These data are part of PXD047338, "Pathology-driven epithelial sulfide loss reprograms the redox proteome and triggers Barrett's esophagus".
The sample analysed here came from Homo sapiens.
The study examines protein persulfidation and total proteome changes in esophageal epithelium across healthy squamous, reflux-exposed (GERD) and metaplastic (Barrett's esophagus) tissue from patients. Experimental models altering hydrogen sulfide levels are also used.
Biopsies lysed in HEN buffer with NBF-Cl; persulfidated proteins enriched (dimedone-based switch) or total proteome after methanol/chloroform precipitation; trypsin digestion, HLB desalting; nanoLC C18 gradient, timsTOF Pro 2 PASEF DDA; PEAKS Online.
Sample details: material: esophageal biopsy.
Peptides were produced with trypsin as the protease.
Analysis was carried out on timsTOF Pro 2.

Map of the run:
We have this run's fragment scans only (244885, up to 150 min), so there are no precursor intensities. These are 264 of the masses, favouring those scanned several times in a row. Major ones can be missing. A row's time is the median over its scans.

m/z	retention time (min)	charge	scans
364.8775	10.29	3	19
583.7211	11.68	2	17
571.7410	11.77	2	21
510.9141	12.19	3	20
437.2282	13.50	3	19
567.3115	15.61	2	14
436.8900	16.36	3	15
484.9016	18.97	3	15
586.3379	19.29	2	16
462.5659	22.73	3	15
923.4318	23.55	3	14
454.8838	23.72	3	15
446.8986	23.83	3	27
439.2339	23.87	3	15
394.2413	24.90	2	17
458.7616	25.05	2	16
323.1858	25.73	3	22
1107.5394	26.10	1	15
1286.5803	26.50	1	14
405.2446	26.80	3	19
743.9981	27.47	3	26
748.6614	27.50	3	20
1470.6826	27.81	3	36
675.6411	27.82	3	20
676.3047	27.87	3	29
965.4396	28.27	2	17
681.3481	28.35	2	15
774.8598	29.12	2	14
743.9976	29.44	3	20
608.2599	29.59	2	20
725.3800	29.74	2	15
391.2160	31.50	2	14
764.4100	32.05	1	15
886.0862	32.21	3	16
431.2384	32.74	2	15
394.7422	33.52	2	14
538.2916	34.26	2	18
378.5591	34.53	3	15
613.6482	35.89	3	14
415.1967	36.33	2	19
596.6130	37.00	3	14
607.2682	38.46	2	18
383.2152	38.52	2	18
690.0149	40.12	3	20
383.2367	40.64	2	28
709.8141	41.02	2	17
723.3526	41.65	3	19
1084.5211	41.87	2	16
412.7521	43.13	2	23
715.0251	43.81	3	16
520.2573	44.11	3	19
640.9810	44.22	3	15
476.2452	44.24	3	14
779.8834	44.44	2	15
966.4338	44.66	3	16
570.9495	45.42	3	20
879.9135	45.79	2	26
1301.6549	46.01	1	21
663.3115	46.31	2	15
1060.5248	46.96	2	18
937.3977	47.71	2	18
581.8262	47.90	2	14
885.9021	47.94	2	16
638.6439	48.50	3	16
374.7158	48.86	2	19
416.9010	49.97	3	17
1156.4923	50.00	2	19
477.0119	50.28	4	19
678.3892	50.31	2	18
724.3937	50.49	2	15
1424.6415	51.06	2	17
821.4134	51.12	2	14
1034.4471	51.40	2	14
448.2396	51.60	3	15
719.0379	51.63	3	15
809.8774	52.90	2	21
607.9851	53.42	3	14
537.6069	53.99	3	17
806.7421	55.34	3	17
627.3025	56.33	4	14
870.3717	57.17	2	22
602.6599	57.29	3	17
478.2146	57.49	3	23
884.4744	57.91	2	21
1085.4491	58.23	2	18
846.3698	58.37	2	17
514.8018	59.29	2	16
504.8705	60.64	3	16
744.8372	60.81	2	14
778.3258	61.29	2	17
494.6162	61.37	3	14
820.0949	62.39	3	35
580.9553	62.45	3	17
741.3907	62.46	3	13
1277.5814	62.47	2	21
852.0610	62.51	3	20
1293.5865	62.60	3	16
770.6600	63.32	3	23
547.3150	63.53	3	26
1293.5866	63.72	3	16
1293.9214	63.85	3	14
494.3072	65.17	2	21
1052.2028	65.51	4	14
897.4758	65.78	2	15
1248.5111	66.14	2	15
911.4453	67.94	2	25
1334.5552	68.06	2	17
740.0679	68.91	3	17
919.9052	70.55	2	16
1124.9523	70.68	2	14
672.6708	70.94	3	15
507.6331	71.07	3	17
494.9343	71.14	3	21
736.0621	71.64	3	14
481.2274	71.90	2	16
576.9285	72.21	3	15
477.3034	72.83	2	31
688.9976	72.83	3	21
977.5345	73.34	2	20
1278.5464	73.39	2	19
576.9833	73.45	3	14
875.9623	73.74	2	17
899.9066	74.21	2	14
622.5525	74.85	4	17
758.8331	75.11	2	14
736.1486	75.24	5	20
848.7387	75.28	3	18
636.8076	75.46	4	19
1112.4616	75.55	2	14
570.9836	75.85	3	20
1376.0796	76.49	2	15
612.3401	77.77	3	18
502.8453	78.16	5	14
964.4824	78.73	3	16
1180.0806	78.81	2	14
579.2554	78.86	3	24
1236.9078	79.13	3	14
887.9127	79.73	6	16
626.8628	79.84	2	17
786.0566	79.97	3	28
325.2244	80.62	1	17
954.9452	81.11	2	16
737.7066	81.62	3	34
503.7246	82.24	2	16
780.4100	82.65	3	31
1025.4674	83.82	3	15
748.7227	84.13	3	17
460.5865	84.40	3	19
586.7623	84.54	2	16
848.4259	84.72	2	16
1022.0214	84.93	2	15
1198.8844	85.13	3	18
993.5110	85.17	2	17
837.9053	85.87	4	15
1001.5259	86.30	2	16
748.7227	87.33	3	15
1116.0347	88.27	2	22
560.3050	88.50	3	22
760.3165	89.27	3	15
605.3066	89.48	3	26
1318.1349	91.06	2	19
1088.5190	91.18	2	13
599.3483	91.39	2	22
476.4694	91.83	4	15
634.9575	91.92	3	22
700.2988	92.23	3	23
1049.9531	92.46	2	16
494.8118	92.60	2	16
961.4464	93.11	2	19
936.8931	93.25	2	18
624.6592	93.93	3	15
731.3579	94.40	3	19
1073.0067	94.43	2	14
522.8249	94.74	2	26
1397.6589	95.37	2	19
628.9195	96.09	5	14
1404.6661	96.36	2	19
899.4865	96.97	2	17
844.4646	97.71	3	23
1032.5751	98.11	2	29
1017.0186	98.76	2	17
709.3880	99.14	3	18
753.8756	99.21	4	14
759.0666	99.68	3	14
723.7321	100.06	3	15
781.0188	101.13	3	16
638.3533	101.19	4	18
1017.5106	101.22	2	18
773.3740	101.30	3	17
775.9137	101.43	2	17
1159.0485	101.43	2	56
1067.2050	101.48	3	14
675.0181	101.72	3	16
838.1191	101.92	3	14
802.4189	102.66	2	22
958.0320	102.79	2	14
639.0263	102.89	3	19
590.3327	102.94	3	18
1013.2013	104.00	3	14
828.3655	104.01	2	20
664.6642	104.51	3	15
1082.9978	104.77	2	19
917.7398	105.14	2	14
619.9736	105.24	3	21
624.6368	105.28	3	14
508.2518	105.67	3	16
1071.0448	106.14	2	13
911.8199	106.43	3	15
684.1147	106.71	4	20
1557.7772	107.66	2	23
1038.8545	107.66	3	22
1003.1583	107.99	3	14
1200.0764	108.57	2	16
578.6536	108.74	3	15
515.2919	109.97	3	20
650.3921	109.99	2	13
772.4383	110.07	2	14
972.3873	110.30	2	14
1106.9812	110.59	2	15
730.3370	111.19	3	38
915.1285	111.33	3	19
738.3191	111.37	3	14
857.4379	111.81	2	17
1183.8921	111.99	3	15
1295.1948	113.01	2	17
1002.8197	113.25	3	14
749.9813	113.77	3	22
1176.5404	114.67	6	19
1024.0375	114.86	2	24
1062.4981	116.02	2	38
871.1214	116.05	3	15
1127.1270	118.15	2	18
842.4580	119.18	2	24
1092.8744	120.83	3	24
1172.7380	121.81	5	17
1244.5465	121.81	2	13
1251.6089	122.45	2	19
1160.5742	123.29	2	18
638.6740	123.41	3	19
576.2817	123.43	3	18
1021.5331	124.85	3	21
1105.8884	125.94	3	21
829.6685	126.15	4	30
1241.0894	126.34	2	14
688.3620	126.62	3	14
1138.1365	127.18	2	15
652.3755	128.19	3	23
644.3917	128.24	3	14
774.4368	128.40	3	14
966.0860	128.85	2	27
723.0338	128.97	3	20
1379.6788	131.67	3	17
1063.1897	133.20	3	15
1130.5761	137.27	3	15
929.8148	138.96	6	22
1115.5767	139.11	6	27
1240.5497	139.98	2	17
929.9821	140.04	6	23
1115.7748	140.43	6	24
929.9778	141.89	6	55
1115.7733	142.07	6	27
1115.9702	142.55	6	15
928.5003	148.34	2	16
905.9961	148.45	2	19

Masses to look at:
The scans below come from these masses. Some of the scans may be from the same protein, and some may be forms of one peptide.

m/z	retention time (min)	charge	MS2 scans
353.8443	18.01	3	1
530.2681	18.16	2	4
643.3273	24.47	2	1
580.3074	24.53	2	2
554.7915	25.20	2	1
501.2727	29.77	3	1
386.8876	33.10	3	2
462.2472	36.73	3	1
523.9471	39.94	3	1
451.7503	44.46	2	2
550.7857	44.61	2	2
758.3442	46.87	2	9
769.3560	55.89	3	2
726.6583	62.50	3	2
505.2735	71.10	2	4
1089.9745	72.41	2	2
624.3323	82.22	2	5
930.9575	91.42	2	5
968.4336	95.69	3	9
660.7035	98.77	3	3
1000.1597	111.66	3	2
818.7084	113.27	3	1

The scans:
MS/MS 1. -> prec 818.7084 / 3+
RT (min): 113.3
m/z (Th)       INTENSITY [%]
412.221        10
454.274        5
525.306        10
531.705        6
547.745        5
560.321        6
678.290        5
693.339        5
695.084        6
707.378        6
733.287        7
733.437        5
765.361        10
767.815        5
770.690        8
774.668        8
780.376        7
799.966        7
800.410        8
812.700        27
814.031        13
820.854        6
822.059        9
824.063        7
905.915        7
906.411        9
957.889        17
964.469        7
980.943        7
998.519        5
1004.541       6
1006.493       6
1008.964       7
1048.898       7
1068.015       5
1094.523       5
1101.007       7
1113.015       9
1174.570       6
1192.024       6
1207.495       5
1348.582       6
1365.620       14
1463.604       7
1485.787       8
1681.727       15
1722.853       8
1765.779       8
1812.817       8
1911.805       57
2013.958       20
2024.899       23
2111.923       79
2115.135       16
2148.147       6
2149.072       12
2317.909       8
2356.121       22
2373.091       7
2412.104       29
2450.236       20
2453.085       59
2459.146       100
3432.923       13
Proposed peptide: AGTLSITEFADM[Oxidation]LSGNAGGFRS[Phospho]R
How sure: uncertain
Other possibilities: AGTLSITEFADM[Oxidation]LS[Phospho]GNAGGFRSR (outside chance)
Positional isomers that this scan does not fully resolve.
Fragment matches (top candidate): 412.221: b5-18; 525.306: b6-18; 767.815: y14(2+); 812.700: p-18(3+); 1113.015: y20(2+); 1192.024: y22(2+); 1348.582: y12; 1365.620: y13-98; 1463.604: y13; 1681.727: y15; 1911.805: y17; 2013.958: y19-98; 2024.899: y18; 2111.923: y19

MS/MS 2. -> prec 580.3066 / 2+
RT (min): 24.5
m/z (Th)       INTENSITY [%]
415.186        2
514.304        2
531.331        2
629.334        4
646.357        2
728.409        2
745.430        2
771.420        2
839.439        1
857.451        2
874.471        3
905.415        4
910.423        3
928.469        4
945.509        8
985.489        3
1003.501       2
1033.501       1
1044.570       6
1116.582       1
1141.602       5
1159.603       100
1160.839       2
Proposed peptide: DVAEVDTVRR
How sure: secure
Other possibilities: n/a
Fragment matches: 415.186: b4; 514.304: y4-17; 531.331: y4; 629.334: y5-17; 646.357: y5; 728.409: y6-17; 745.430: y6; 857.451: y7-17; 874.471: y7; 928.469: y8-17; 945.509: y8; 985.489: b9; 1044.570: y9; 1159.603: p

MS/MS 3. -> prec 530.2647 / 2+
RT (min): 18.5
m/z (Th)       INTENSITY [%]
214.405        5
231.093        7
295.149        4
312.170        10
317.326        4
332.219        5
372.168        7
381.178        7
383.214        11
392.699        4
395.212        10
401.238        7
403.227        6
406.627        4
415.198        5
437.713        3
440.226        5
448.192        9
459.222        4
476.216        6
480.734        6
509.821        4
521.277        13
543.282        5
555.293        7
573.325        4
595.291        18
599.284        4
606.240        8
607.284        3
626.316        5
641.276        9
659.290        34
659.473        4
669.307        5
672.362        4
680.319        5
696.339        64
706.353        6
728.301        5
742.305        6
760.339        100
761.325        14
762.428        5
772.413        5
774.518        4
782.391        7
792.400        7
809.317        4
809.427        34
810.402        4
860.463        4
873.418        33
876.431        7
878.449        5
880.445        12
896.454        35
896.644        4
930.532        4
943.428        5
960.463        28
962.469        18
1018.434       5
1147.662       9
Proposed peptide: VSITEAM[Oxidation]HR
How sure: secure
Other possibilities: n/a
Fragment matches: 295.149: y2-17; 372.168: y6-17(2+); 395.212: y3-64; 401.238: b4; 459.222: y3; 480.734: y8(2+); 595.291: y5-64; 641.276: y5-18; 659.290: y5; 696.339: y6-64; 760.339: y6; 809.427: y7-64; 873.418: y7; 896.454: y8-64; 943.428: y8-17; 960.463: y8

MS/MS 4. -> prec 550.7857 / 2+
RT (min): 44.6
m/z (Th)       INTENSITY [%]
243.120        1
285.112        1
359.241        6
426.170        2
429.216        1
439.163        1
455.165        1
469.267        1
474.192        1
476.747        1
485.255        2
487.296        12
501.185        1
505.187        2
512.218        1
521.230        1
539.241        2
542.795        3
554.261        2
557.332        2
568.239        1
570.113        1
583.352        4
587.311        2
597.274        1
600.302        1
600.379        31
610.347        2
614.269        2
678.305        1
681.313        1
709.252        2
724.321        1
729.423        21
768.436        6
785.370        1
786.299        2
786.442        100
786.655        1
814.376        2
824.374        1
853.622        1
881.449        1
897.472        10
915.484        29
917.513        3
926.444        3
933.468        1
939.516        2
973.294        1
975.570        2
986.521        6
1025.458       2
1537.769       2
Proposed peptide: GGAEGELQALR
How sure: secure
Other possibilities: n/a
Fragment matches: 359.241: y3; 485.255: y9-17(2+); 487.296: y4; 501.185: b6; 583.352: y5-17; 600.379: y5; 614.269: b7; 724.321: b8-18; 729.423: y6; 768.436: y7-18; 786.442: y7; 897.472: y8-18; 915.484: y8; 926.444: b10; 986.521: y9

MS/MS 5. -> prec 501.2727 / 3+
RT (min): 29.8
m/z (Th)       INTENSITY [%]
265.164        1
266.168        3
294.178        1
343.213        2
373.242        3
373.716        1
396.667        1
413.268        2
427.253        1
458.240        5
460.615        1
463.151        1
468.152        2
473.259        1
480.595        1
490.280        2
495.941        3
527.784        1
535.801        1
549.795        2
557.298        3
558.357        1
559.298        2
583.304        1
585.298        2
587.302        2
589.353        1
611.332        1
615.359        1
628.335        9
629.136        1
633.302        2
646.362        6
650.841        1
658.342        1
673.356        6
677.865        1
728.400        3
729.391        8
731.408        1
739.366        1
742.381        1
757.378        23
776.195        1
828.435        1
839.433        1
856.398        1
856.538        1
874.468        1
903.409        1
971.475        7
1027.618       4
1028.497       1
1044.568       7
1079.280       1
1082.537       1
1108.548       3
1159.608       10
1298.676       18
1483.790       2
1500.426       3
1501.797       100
Compared with scan 2, this peptide measures about 342.20 Da heavier. Recurring here: scan 2's y5, y7 and y9. Shifted by that mass: that scan's b4 to 757.378 (b7 here).
Proposed peptide: SVRDVAEVDTVRR
How sure: secure
Other possibilities: n/a
Fragment matches: 266.168: y4(2+); 343.213: b3; 413.268: y3-17; 458.240: b4; 473.259: y8(2+); 557.298: b5; 628.335: b6; 646.362: y5; 658.342: y11(2+); 728.400: y6-17; 739.366: b7-18; 757.378: b7; 839.433: b8-17; 874.468: y7; 971.475: b9; 1044.568: y9; 1159.608: y10; 1298.676: y11-17; 1501.797: p

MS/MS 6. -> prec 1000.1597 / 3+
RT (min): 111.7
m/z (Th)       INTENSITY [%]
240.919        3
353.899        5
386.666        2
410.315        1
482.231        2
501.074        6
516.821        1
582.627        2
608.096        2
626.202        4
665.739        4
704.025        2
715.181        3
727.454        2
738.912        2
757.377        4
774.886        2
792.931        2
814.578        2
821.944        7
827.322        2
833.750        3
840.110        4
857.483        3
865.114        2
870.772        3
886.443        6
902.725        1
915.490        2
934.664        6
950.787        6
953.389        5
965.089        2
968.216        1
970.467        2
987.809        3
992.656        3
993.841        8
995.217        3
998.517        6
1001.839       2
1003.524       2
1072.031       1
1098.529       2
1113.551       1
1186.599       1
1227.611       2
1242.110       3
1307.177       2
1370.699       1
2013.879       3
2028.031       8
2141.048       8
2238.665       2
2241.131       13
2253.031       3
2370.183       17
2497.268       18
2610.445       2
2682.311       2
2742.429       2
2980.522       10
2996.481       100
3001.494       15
Proposed peptide: EQELQQTLQQEQSVLDQLRGEAEAAR isolated at M+1
How sure: outside chance
Other possibilities: n/a
Fragment matches: 482.231: b4-18; 821.944: y15(2+); 886.443: y16(2+); 970.467: b8; 993.841: p-18(3+); 1098.529: b9; 1370.699: y24(2+); 2028.031: y18; 2141.048: y19; 2370.183: y21

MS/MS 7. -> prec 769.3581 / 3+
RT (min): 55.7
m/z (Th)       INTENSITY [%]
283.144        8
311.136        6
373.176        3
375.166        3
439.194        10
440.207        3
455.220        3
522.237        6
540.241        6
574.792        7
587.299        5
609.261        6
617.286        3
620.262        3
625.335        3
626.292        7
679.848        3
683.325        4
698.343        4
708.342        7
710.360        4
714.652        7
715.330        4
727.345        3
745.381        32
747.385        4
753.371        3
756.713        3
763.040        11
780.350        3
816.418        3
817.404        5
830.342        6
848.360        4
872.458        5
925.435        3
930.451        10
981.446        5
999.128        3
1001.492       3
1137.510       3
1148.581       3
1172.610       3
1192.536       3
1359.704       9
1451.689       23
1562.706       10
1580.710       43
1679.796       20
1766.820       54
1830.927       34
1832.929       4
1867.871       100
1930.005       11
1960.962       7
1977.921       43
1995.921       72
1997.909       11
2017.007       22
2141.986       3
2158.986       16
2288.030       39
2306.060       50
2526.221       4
Proposed peptide: FYQTSVESTDFANAPEESRK
How sure: secure
Other possibilities: n/a
Fragment matches: 283.144: a2; 311.136: b2; 439.194: b3; 522.237: b4-18; 540.241: b4; 574.792: y10(2+); 609.261: b5-18; 708.342: b6-18; 745.381: y6; 816.418: y7; 925.435: y17-18(2+); 930.451: y8; 1001.492: y9; 1148.581: y10; 1451.689: y13; 1562.706: y14-18; 1580.710: y14; 1679.796: y15; 1766.820: y16; 1867.871: y17; 1977.921: y18-18; 1995.921: y18; 2141.986: y19-17; 2158.986: y19; 2306.060: p

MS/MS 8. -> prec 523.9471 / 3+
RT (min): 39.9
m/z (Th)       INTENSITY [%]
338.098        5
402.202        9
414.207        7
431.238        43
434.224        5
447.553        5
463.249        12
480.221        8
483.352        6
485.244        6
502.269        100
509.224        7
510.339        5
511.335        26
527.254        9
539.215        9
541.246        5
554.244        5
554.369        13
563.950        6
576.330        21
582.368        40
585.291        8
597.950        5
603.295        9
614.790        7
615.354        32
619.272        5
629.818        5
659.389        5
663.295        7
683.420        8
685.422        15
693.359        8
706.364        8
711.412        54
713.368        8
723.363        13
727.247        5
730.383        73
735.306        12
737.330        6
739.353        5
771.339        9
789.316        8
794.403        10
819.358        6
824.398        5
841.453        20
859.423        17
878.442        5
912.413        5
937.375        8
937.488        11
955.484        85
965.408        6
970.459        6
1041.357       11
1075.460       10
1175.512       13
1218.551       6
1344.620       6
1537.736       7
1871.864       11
Proposed peptide: LRQLAEEDLAQQR
How sure: secure
Other possibilities: n/a
Fragment matches: 414.207: y3-17; 431.238: y3; 485.244: y4-17; 502.269: y4; 511.335: b4; 582.368: b5; 615.354: y5; 683.420: a6; 711.412: b6; 713.368: y6-17; 730.383: y6; 859.423: y7; 937.488: b8-18; 955.484: b8; 970.459: y8-18

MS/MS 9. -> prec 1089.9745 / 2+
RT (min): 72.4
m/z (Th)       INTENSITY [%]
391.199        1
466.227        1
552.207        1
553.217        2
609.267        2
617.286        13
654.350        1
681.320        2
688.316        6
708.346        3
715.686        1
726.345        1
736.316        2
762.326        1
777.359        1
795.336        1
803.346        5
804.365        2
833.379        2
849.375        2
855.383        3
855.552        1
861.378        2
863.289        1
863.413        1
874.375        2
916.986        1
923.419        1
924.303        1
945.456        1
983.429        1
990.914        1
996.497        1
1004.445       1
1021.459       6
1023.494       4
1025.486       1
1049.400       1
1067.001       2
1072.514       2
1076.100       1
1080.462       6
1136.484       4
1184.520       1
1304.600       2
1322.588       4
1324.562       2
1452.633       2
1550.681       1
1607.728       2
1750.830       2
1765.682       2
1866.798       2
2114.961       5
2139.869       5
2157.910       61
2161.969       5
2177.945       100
Against scan 7, the neutral mass is about 127.12 Da lighter. Shifted by that mass: scan 7's y8 to 803.346 (y7 here), y9 to 874.375 (y8 here), y10 to 1021.459 (y9 here), y13 to 1324.562 (y12 here).
Proposed peptide: FYQTSVESTDFAN[Deamidated]APEESR
How sure: secure
Other possibilities: n/a
Fragment matches: 391.199: y3; 609.267: b5-18; 617.286: y5; 688.316: y6; 708.346: b6-18; 726.345: b6; 803.346: y7; 855.383: b7; 874.375: y8; 1004.445: y9-17; 1021.459: y9; 1136.484: y10; 1324.562: y12

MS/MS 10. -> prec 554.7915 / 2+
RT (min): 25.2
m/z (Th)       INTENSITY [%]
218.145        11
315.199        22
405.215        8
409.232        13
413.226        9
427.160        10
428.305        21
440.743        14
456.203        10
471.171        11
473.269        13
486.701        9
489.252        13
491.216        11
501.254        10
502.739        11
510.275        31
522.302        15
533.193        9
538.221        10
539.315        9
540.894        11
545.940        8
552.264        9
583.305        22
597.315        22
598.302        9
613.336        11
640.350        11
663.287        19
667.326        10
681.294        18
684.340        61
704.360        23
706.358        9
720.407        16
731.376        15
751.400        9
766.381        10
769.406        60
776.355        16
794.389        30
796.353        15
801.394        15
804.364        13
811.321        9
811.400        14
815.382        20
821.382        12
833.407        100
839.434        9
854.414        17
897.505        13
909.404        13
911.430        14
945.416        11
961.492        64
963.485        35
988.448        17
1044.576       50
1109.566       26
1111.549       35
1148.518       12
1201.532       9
Proposed peptide: FKEM[Oxidation]ELPAK
How sure: secure
Other possibilities: n/a
Fragment matches: 315.199: y3; 405.215: b3; 539.315: y5-18; 663.287: b5-18; 681.294: b5; 704.360: y6; 766.381: a6; 769.406: y7-64; 776.355: b6-18; 794.389: b6; 815.382: y7-18; 833.407: y7; 897.505: y8-64; 961.492: y8

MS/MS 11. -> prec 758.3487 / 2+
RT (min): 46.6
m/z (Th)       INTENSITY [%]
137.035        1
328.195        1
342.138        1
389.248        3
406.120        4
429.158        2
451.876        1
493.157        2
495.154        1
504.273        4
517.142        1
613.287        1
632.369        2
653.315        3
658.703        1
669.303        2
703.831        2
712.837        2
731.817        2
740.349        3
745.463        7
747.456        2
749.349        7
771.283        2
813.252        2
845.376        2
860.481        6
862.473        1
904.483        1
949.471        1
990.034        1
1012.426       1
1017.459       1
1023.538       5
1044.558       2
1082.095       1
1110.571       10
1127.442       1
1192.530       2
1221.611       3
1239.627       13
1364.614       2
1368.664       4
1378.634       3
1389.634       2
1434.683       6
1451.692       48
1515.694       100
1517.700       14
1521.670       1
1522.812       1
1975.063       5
Proposed peptide: M[Oxidation]EESYDLKDTLR
How sure: secure
Other possibilities: n/a
Fragment matches: 389.248: y3; 406.120: b3; 429.158: b4-64; 493.157: b4; 504.273: y4; 632.369: y5; 745.463: y6; 749.349: p-18(2+); 860.481: y7; 1012.426: b8; 1023.538: y8; 1110.571: y9; 1127.442: b9; 1221.611: y10-18; 1239.627: y10; 1368.664: y11; 1515.694: p

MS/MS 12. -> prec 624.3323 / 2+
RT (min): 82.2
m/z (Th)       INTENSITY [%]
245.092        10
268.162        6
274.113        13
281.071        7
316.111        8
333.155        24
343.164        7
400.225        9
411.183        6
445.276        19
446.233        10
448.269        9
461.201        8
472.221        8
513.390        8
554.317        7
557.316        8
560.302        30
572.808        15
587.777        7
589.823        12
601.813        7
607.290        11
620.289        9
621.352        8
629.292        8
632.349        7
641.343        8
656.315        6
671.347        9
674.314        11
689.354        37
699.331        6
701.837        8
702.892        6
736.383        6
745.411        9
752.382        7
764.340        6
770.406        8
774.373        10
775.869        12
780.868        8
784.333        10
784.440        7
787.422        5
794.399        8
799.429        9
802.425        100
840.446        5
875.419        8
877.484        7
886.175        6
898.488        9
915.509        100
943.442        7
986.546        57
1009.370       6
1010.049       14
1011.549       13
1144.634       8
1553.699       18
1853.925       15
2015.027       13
Proposed peptide: NFALLEDVQAK
How sure: secure
Other possibilities: n/a
Fragment matches: 245.092: b2-17; 333.155: b3; 445.276: y4; 446.233: b4; 560.302: y5; 671.347: b6-17; 689.354: y6; 802.425: y7; 898.488: y8-17; 915.509: y8; 986.546: y9

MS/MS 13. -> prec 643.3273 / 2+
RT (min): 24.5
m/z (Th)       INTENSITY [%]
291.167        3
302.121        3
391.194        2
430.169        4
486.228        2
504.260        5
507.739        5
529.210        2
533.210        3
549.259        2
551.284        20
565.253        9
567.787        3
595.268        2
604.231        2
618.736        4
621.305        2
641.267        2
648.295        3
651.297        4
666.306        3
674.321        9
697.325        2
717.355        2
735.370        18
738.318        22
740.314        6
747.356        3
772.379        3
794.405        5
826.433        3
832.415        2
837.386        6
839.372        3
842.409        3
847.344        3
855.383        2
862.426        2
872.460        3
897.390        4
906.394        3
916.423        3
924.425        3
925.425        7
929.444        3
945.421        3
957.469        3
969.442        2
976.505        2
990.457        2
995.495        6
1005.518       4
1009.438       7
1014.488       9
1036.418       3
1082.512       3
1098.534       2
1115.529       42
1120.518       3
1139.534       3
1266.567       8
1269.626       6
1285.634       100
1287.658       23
Proposed peptide: AVTGYKDPYSGK
How sure: secure
Other possibilities: n/a
Fragment matches: 291.167: y3; 507.739: y9(2+); 549.259: y10-18(2+); 551.284: y5; 648.295: y6-18; 666.306: y6; 717.355: b7-18; 735.370: b7; 794.405: y7; 832.415: b8; 957.469: y8; 995.495: b9; 1014.488: y9; 1082.512: b10; 1115.529: y10; 1139.534: b11; 1285.634: p

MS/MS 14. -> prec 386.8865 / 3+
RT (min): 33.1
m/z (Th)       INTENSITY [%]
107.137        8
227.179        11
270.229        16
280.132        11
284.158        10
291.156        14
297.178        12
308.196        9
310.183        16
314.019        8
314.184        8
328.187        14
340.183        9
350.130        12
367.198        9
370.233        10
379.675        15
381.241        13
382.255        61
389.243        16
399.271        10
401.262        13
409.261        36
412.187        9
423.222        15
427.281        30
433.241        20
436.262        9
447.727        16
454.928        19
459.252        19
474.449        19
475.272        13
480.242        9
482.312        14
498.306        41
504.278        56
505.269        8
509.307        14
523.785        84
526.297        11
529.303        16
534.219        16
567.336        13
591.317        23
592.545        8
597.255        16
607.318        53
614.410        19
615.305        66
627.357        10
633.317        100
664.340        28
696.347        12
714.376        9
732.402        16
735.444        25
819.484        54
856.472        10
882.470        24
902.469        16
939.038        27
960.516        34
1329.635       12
Proposed peptide: QKGLVEDTLR
How sure: secure
Other possibilities: n/a
Fragment matches: 314.184: b3; 328.187: b6(2+); 389.243: y3; 409.261: b4-18; 504.278: y4; 509.307: b5-17; 615.305: y5-18; 633.317: y5; 714.376: y6-18; 732.402: y6

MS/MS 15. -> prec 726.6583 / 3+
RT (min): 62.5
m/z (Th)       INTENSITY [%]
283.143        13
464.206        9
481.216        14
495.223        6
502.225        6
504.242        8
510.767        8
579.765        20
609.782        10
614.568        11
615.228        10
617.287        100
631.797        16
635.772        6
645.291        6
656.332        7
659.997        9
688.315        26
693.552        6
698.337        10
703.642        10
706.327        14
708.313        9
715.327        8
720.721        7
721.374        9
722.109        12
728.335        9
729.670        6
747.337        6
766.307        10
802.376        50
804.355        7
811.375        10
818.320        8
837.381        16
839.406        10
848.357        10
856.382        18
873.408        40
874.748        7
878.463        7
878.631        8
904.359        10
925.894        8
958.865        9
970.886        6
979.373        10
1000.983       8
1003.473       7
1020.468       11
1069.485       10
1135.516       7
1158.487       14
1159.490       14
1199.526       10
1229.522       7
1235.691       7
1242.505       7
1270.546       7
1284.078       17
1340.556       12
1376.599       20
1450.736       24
Against scan 9, this peptide measures about 0.98 Da lighter. The peaks in common include that scan's y5 and y6. Shifted by that mass: that scan's y7 to 802.376, y8 to 873.408, y9 to 1020.468, y10 to 1135.516.
Proposed peptide: FYQTSVESTDFANAPEESR
How sure: probable
Other possibilities: n/a
Fragment matches: 283.143: a2; 502.225: y4-18; 609.782: y11-18(2+); 617.287: y5; 688.315: y6; 802.376: y7; 837.381: b7-18; 856.382: y8-17; 873.408: y8; 925.894: y17-17(2+); 1020.468: y9; 1135.516: y10; 1158.487: b10; 1159.490: b10 isotope; 1376.599: b12

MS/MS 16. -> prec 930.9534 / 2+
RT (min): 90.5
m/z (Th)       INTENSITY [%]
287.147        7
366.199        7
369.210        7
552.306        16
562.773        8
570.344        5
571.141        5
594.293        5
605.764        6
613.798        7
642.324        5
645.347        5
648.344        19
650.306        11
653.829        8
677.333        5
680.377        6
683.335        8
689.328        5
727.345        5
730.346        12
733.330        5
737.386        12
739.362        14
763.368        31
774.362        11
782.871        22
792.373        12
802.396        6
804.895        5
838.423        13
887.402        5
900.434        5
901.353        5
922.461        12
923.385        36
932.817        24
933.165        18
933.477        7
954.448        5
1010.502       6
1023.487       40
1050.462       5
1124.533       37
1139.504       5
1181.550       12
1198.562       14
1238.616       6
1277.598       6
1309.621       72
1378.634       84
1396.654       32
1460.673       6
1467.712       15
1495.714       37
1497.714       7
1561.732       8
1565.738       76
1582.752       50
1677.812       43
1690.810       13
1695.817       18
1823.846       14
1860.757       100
Proposed peptide: AVTGYRDPYTGQSVSLF
How sure: secure
Other possibilities: n/a
Fragment matches: 366.199: y3; 552.306: y5; 562.773: b10(2+); 648.344: b6; 737.386: y7; 739.362: b14-18(2+); 763.368: b7; 782.871: b15-18(2+); 838.423: y8; 922.461: p-17(2+); 1023.487: b9; 1124.533: b10; 1181.550: b11; 1309.621: b12; 1378.634: b13-18; 1396.654: b13; 1467.712: a14; 1495.714: b14; 1565.738: b15-17; 1582.752: b15; 1677.812: b16-18; 1690.810: y15; 1695.817: b16

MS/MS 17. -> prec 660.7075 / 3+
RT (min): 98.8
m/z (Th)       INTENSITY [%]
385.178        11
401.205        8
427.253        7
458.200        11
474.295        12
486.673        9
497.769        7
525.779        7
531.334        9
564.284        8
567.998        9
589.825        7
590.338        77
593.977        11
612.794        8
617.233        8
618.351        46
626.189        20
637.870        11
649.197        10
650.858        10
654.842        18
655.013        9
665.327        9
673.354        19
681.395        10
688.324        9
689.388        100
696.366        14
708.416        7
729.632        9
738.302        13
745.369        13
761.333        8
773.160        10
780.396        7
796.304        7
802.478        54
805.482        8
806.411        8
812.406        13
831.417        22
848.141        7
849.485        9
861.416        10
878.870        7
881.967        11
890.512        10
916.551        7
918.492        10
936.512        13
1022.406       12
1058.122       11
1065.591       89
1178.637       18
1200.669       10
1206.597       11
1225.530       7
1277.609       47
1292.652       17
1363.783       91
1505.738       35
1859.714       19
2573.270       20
Proposed peptide: SGLRAPVPASELLASGVLSR
How sure: probable
Other possibilities: n/a
Fragment matches: 427.253: int. ELLA; 474.295: y4; 589.825: b12(2+); 618.351: y6; 681.395: b7; 689.388: y7; 802.478: y8; 849.485: b9; 918.492: b10-18; 936.512: b10; 1178.637: b12

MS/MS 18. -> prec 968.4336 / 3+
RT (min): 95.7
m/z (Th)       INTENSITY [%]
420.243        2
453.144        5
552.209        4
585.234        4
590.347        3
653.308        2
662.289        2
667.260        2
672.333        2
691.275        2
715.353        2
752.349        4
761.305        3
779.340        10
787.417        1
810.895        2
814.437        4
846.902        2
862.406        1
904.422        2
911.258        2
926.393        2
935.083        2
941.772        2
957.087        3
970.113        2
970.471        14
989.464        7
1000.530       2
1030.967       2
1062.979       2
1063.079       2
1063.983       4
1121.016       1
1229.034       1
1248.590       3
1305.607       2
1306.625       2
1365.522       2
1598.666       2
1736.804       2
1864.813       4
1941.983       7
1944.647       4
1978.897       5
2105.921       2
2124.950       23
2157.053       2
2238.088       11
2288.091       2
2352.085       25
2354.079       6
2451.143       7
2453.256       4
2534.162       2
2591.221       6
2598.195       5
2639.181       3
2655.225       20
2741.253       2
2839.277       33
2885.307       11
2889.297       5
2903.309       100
Proposed peptide: TM[Dioxidation]GMVNIFNGDADLSGM[Oxidation]TWSHGLSVSK
How sure: uncertain
Other possibilities: TMGM[Dioxidation]VNIFNGDADLSGM[Oxidation]TWSHGLSVSK (outside chance)
Positional isomers that this scan does not fully resolve.
Fragment matches (top candidate): 420.243: y4; 453.144: b4; 552.209: b5; 590.347: y6; 653.308: y12(2+); 779.340: b7; 810.895: y15(2+); 814.437: y8; 926.393: b8; 989.464: y19(2+); 1000.530: y9; 1062.979: y20(2+); 1248.590: y11; 1305.607: y12; 1598.666: b15; 2124.950: y20; 2238.088: y21; 2288.091: y22-64; 2352.085: y22; 2451.143: y23; 2639.181: y25

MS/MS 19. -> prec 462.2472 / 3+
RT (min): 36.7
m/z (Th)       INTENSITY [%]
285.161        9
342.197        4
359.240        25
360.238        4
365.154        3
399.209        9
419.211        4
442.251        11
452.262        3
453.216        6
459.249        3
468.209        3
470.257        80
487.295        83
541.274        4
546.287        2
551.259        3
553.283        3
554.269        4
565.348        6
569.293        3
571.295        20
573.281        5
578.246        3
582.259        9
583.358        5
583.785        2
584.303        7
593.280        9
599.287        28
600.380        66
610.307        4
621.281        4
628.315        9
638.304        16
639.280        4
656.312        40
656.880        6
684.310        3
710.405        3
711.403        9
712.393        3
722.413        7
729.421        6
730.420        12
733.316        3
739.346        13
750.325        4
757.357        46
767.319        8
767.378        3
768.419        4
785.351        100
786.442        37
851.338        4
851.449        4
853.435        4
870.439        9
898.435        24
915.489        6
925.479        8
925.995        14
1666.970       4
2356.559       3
Compared with scan 4, the neutral mass is about 284.16 Da heavier. Shared peaks include scan 4's y3, y4, y5, y6, y7 and y8. Moved by the same mass: scan 4's b6 to 785.351 (b8 here), b7 to 898.435 (b9 here).
Proposed peptide: QRGGAEGELQALR
How sure: secure
Other possibilities: n/a
Fragment matches: 359.240: y3; 399.209: b4; 453.216: b5-17; 487.295: y4; 571.295: a6; 582.259: b6-17; 583.358: y5-17; 599.287: b6; 600.380: y5; 628.315: a7; 638.304: b7-18; 639.280: b7-17; 656.312: b7; 711.403: y6-18; 712.393: y6-17; 729.421: y6; 757.357: a8; 785.351: b8; 786.442: y7; 870.439: a9; 898.435: b9; 915.489: y8

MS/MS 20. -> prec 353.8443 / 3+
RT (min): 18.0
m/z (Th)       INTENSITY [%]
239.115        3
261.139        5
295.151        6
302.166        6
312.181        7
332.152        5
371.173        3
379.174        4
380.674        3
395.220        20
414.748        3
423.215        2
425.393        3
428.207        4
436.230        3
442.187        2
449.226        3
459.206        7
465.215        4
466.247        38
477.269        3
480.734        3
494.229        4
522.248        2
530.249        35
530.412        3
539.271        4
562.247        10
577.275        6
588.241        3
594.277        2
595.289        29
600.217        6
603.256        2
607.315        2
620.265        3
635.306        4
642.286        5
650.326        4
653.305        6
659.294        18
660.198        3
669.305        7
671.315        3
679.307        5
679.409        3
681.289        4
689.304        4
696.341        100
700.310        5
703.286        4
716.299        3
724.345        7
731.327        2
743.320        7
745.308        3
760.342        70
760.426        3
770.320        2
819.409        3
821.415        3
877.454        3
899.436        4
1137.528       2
Same neutral mass as scan 3, in a different charge state and at about the same time. Shared peaks include scan 3's y5, y6 and y8(2+).
Proposed peptide: VSITEAM[Oxidation]HR
How sure: secure
Other possibilities: n/a
Fragment matches: 295.151: y2-17; 312.181: y2; 380.674: y6(2+); 428.207: y7-18(2+); 442.187: y3-17; 459.206: y3; 480.734: y8(2+); 530.249: y4; 659.294: y5; 696.341: y6-64; 743.320: y6-17; 760.342: y6; 821.415: b8-64

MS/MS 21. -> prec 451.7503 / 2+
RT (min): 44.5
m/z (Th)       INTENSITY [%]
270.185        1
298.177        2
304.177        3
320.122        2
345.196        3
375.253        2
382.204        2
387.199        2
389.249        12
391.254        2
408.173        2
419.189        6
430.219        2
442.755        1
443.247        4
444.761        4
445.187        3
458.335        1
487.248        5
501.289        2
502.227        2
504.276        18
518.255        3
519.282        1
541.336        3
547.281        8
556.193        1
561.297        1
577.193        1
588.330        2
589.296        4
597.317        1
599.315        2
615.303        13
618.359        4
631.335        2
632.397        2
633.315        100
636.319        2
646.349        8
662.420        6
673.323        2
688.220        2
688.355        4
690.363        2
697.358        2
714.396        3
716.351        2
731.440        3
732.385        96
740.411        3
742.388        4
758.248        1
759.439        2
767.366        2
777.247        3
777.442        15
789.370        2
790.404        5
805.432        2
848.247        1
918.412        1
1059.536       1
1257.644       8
Relative to scan 14, the neutral mass is about 256.15 Da lighter. Shared peaks include that scan's y3, y4, y5 and y6.
Proposed peptide: GLVEDTLR
How sure: secure
Other possibilities: n/a
Fragment matches: 270.185: b3; 389.249: y3; 487.248: y4-17; 504.276: y4; 615.303: b6; 633.315: y5; 732.385: y6

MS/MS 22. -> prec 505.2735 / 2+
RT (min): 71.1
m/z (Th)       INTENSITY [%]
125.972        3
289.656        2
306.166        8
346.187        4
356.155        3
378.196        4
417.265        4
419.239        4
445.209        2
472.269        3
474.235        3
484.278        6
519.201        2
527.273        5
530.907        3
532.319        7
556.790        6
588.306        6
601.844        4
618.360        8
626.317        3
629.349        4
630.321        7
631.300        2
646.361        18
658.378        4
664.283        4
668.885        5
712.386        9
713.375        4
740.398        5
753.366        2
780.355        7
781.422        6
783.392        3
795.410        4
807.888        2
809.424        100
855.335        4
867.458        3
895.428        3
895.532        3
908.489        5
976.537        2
Proposed peptide: TVYNIFRP
How sure: secure
Other possibilities: n/a
Fragment matches: 419.239: y3; 532.319: y4; 646.361: y5; 809.424: y6; 908.489: y7

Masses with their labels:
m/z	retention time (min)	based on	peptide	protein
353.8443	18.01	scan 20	VSITEAM[Oxidation]HR	PLEC
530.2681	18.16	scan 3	VSITEAM[Oxidation]HR	PLEC
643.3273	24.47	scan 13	AVTGYKDPYSGK	PLEC
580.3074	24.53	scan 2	DVAEVDTVRR	PLEC
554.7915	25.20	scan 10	FKEM[Oxidation]ELPAK	PLEC
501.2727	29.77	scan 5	SVRDVAEVDTVRR	PLEC
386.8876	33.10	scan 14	QKGLVEDTLR	PLEC
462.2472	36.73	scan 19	QRGGAEGELQALR	PLEC
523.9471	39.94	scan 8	LRQLAEEDLAQQR	PLEC
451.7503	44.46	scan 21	GLVEDTLR	PLEC
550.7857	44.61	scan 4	GGAEGELQALR	PLEC
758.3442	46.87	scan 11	M[Oxidation]EESYDLKDTLR	SERPINB4
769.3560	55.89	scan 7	FYQTSVESTDFANAPEESRK	SERPINB4
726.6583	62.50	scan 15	FYQTSVESTDFANAPEESR	SERPINB4
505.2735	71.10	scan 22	TVYNIFRP	GSTA4
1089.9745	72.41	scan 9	FYQTSVESTDFAN[Deamidated]APEESR	SERPINB4
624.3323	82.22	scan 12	NFALLEDVQAK	SERPINB4
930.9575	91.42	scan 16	AVTGYRDPYTGQSVSLF	PLEC
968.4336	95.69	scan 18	TM[Dioxidation]GMVNIFNGDADLSGM[Oxidation]TWSHGLSVSK (site uncertain)	SERPINB4
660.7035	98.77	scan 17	SGLRAPVPASELLASGVLSR	PLEC
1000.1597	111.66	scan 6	EQELQQTLQQEQSVLDQLRGEAEAAR isolated at M+1 (only a guess)	PLEC, if the peptide is right
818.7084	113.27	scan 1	AGTLSITEFADM[Oxidation]LSGNAGGFRS[Phospho]R (only a guess)	PLEC, if the peptide is right

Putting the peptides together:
- Scans 2, 3, 4, 5, 8, 10, 13, 14, 16, 17, 19, 20 and 21: 12 peptides of Plectin (PLEC, Q15149). These scans cover residues 461-469, 1604-1616, 2046-2055, 2430-2442, 3143-3155, 3238-3254, 3443-3462, 4147-4158 and 4429-4437 of its 4684 residues. Scans 1 and 6 may belong here too.
- Scans 7, 9, 11, 12, 15 and 18: 5 peptides of Serpin B4 (SERPINB4, P48594). These scans cover residues 126-145, 220-230 and 289-327 of its 390 residues.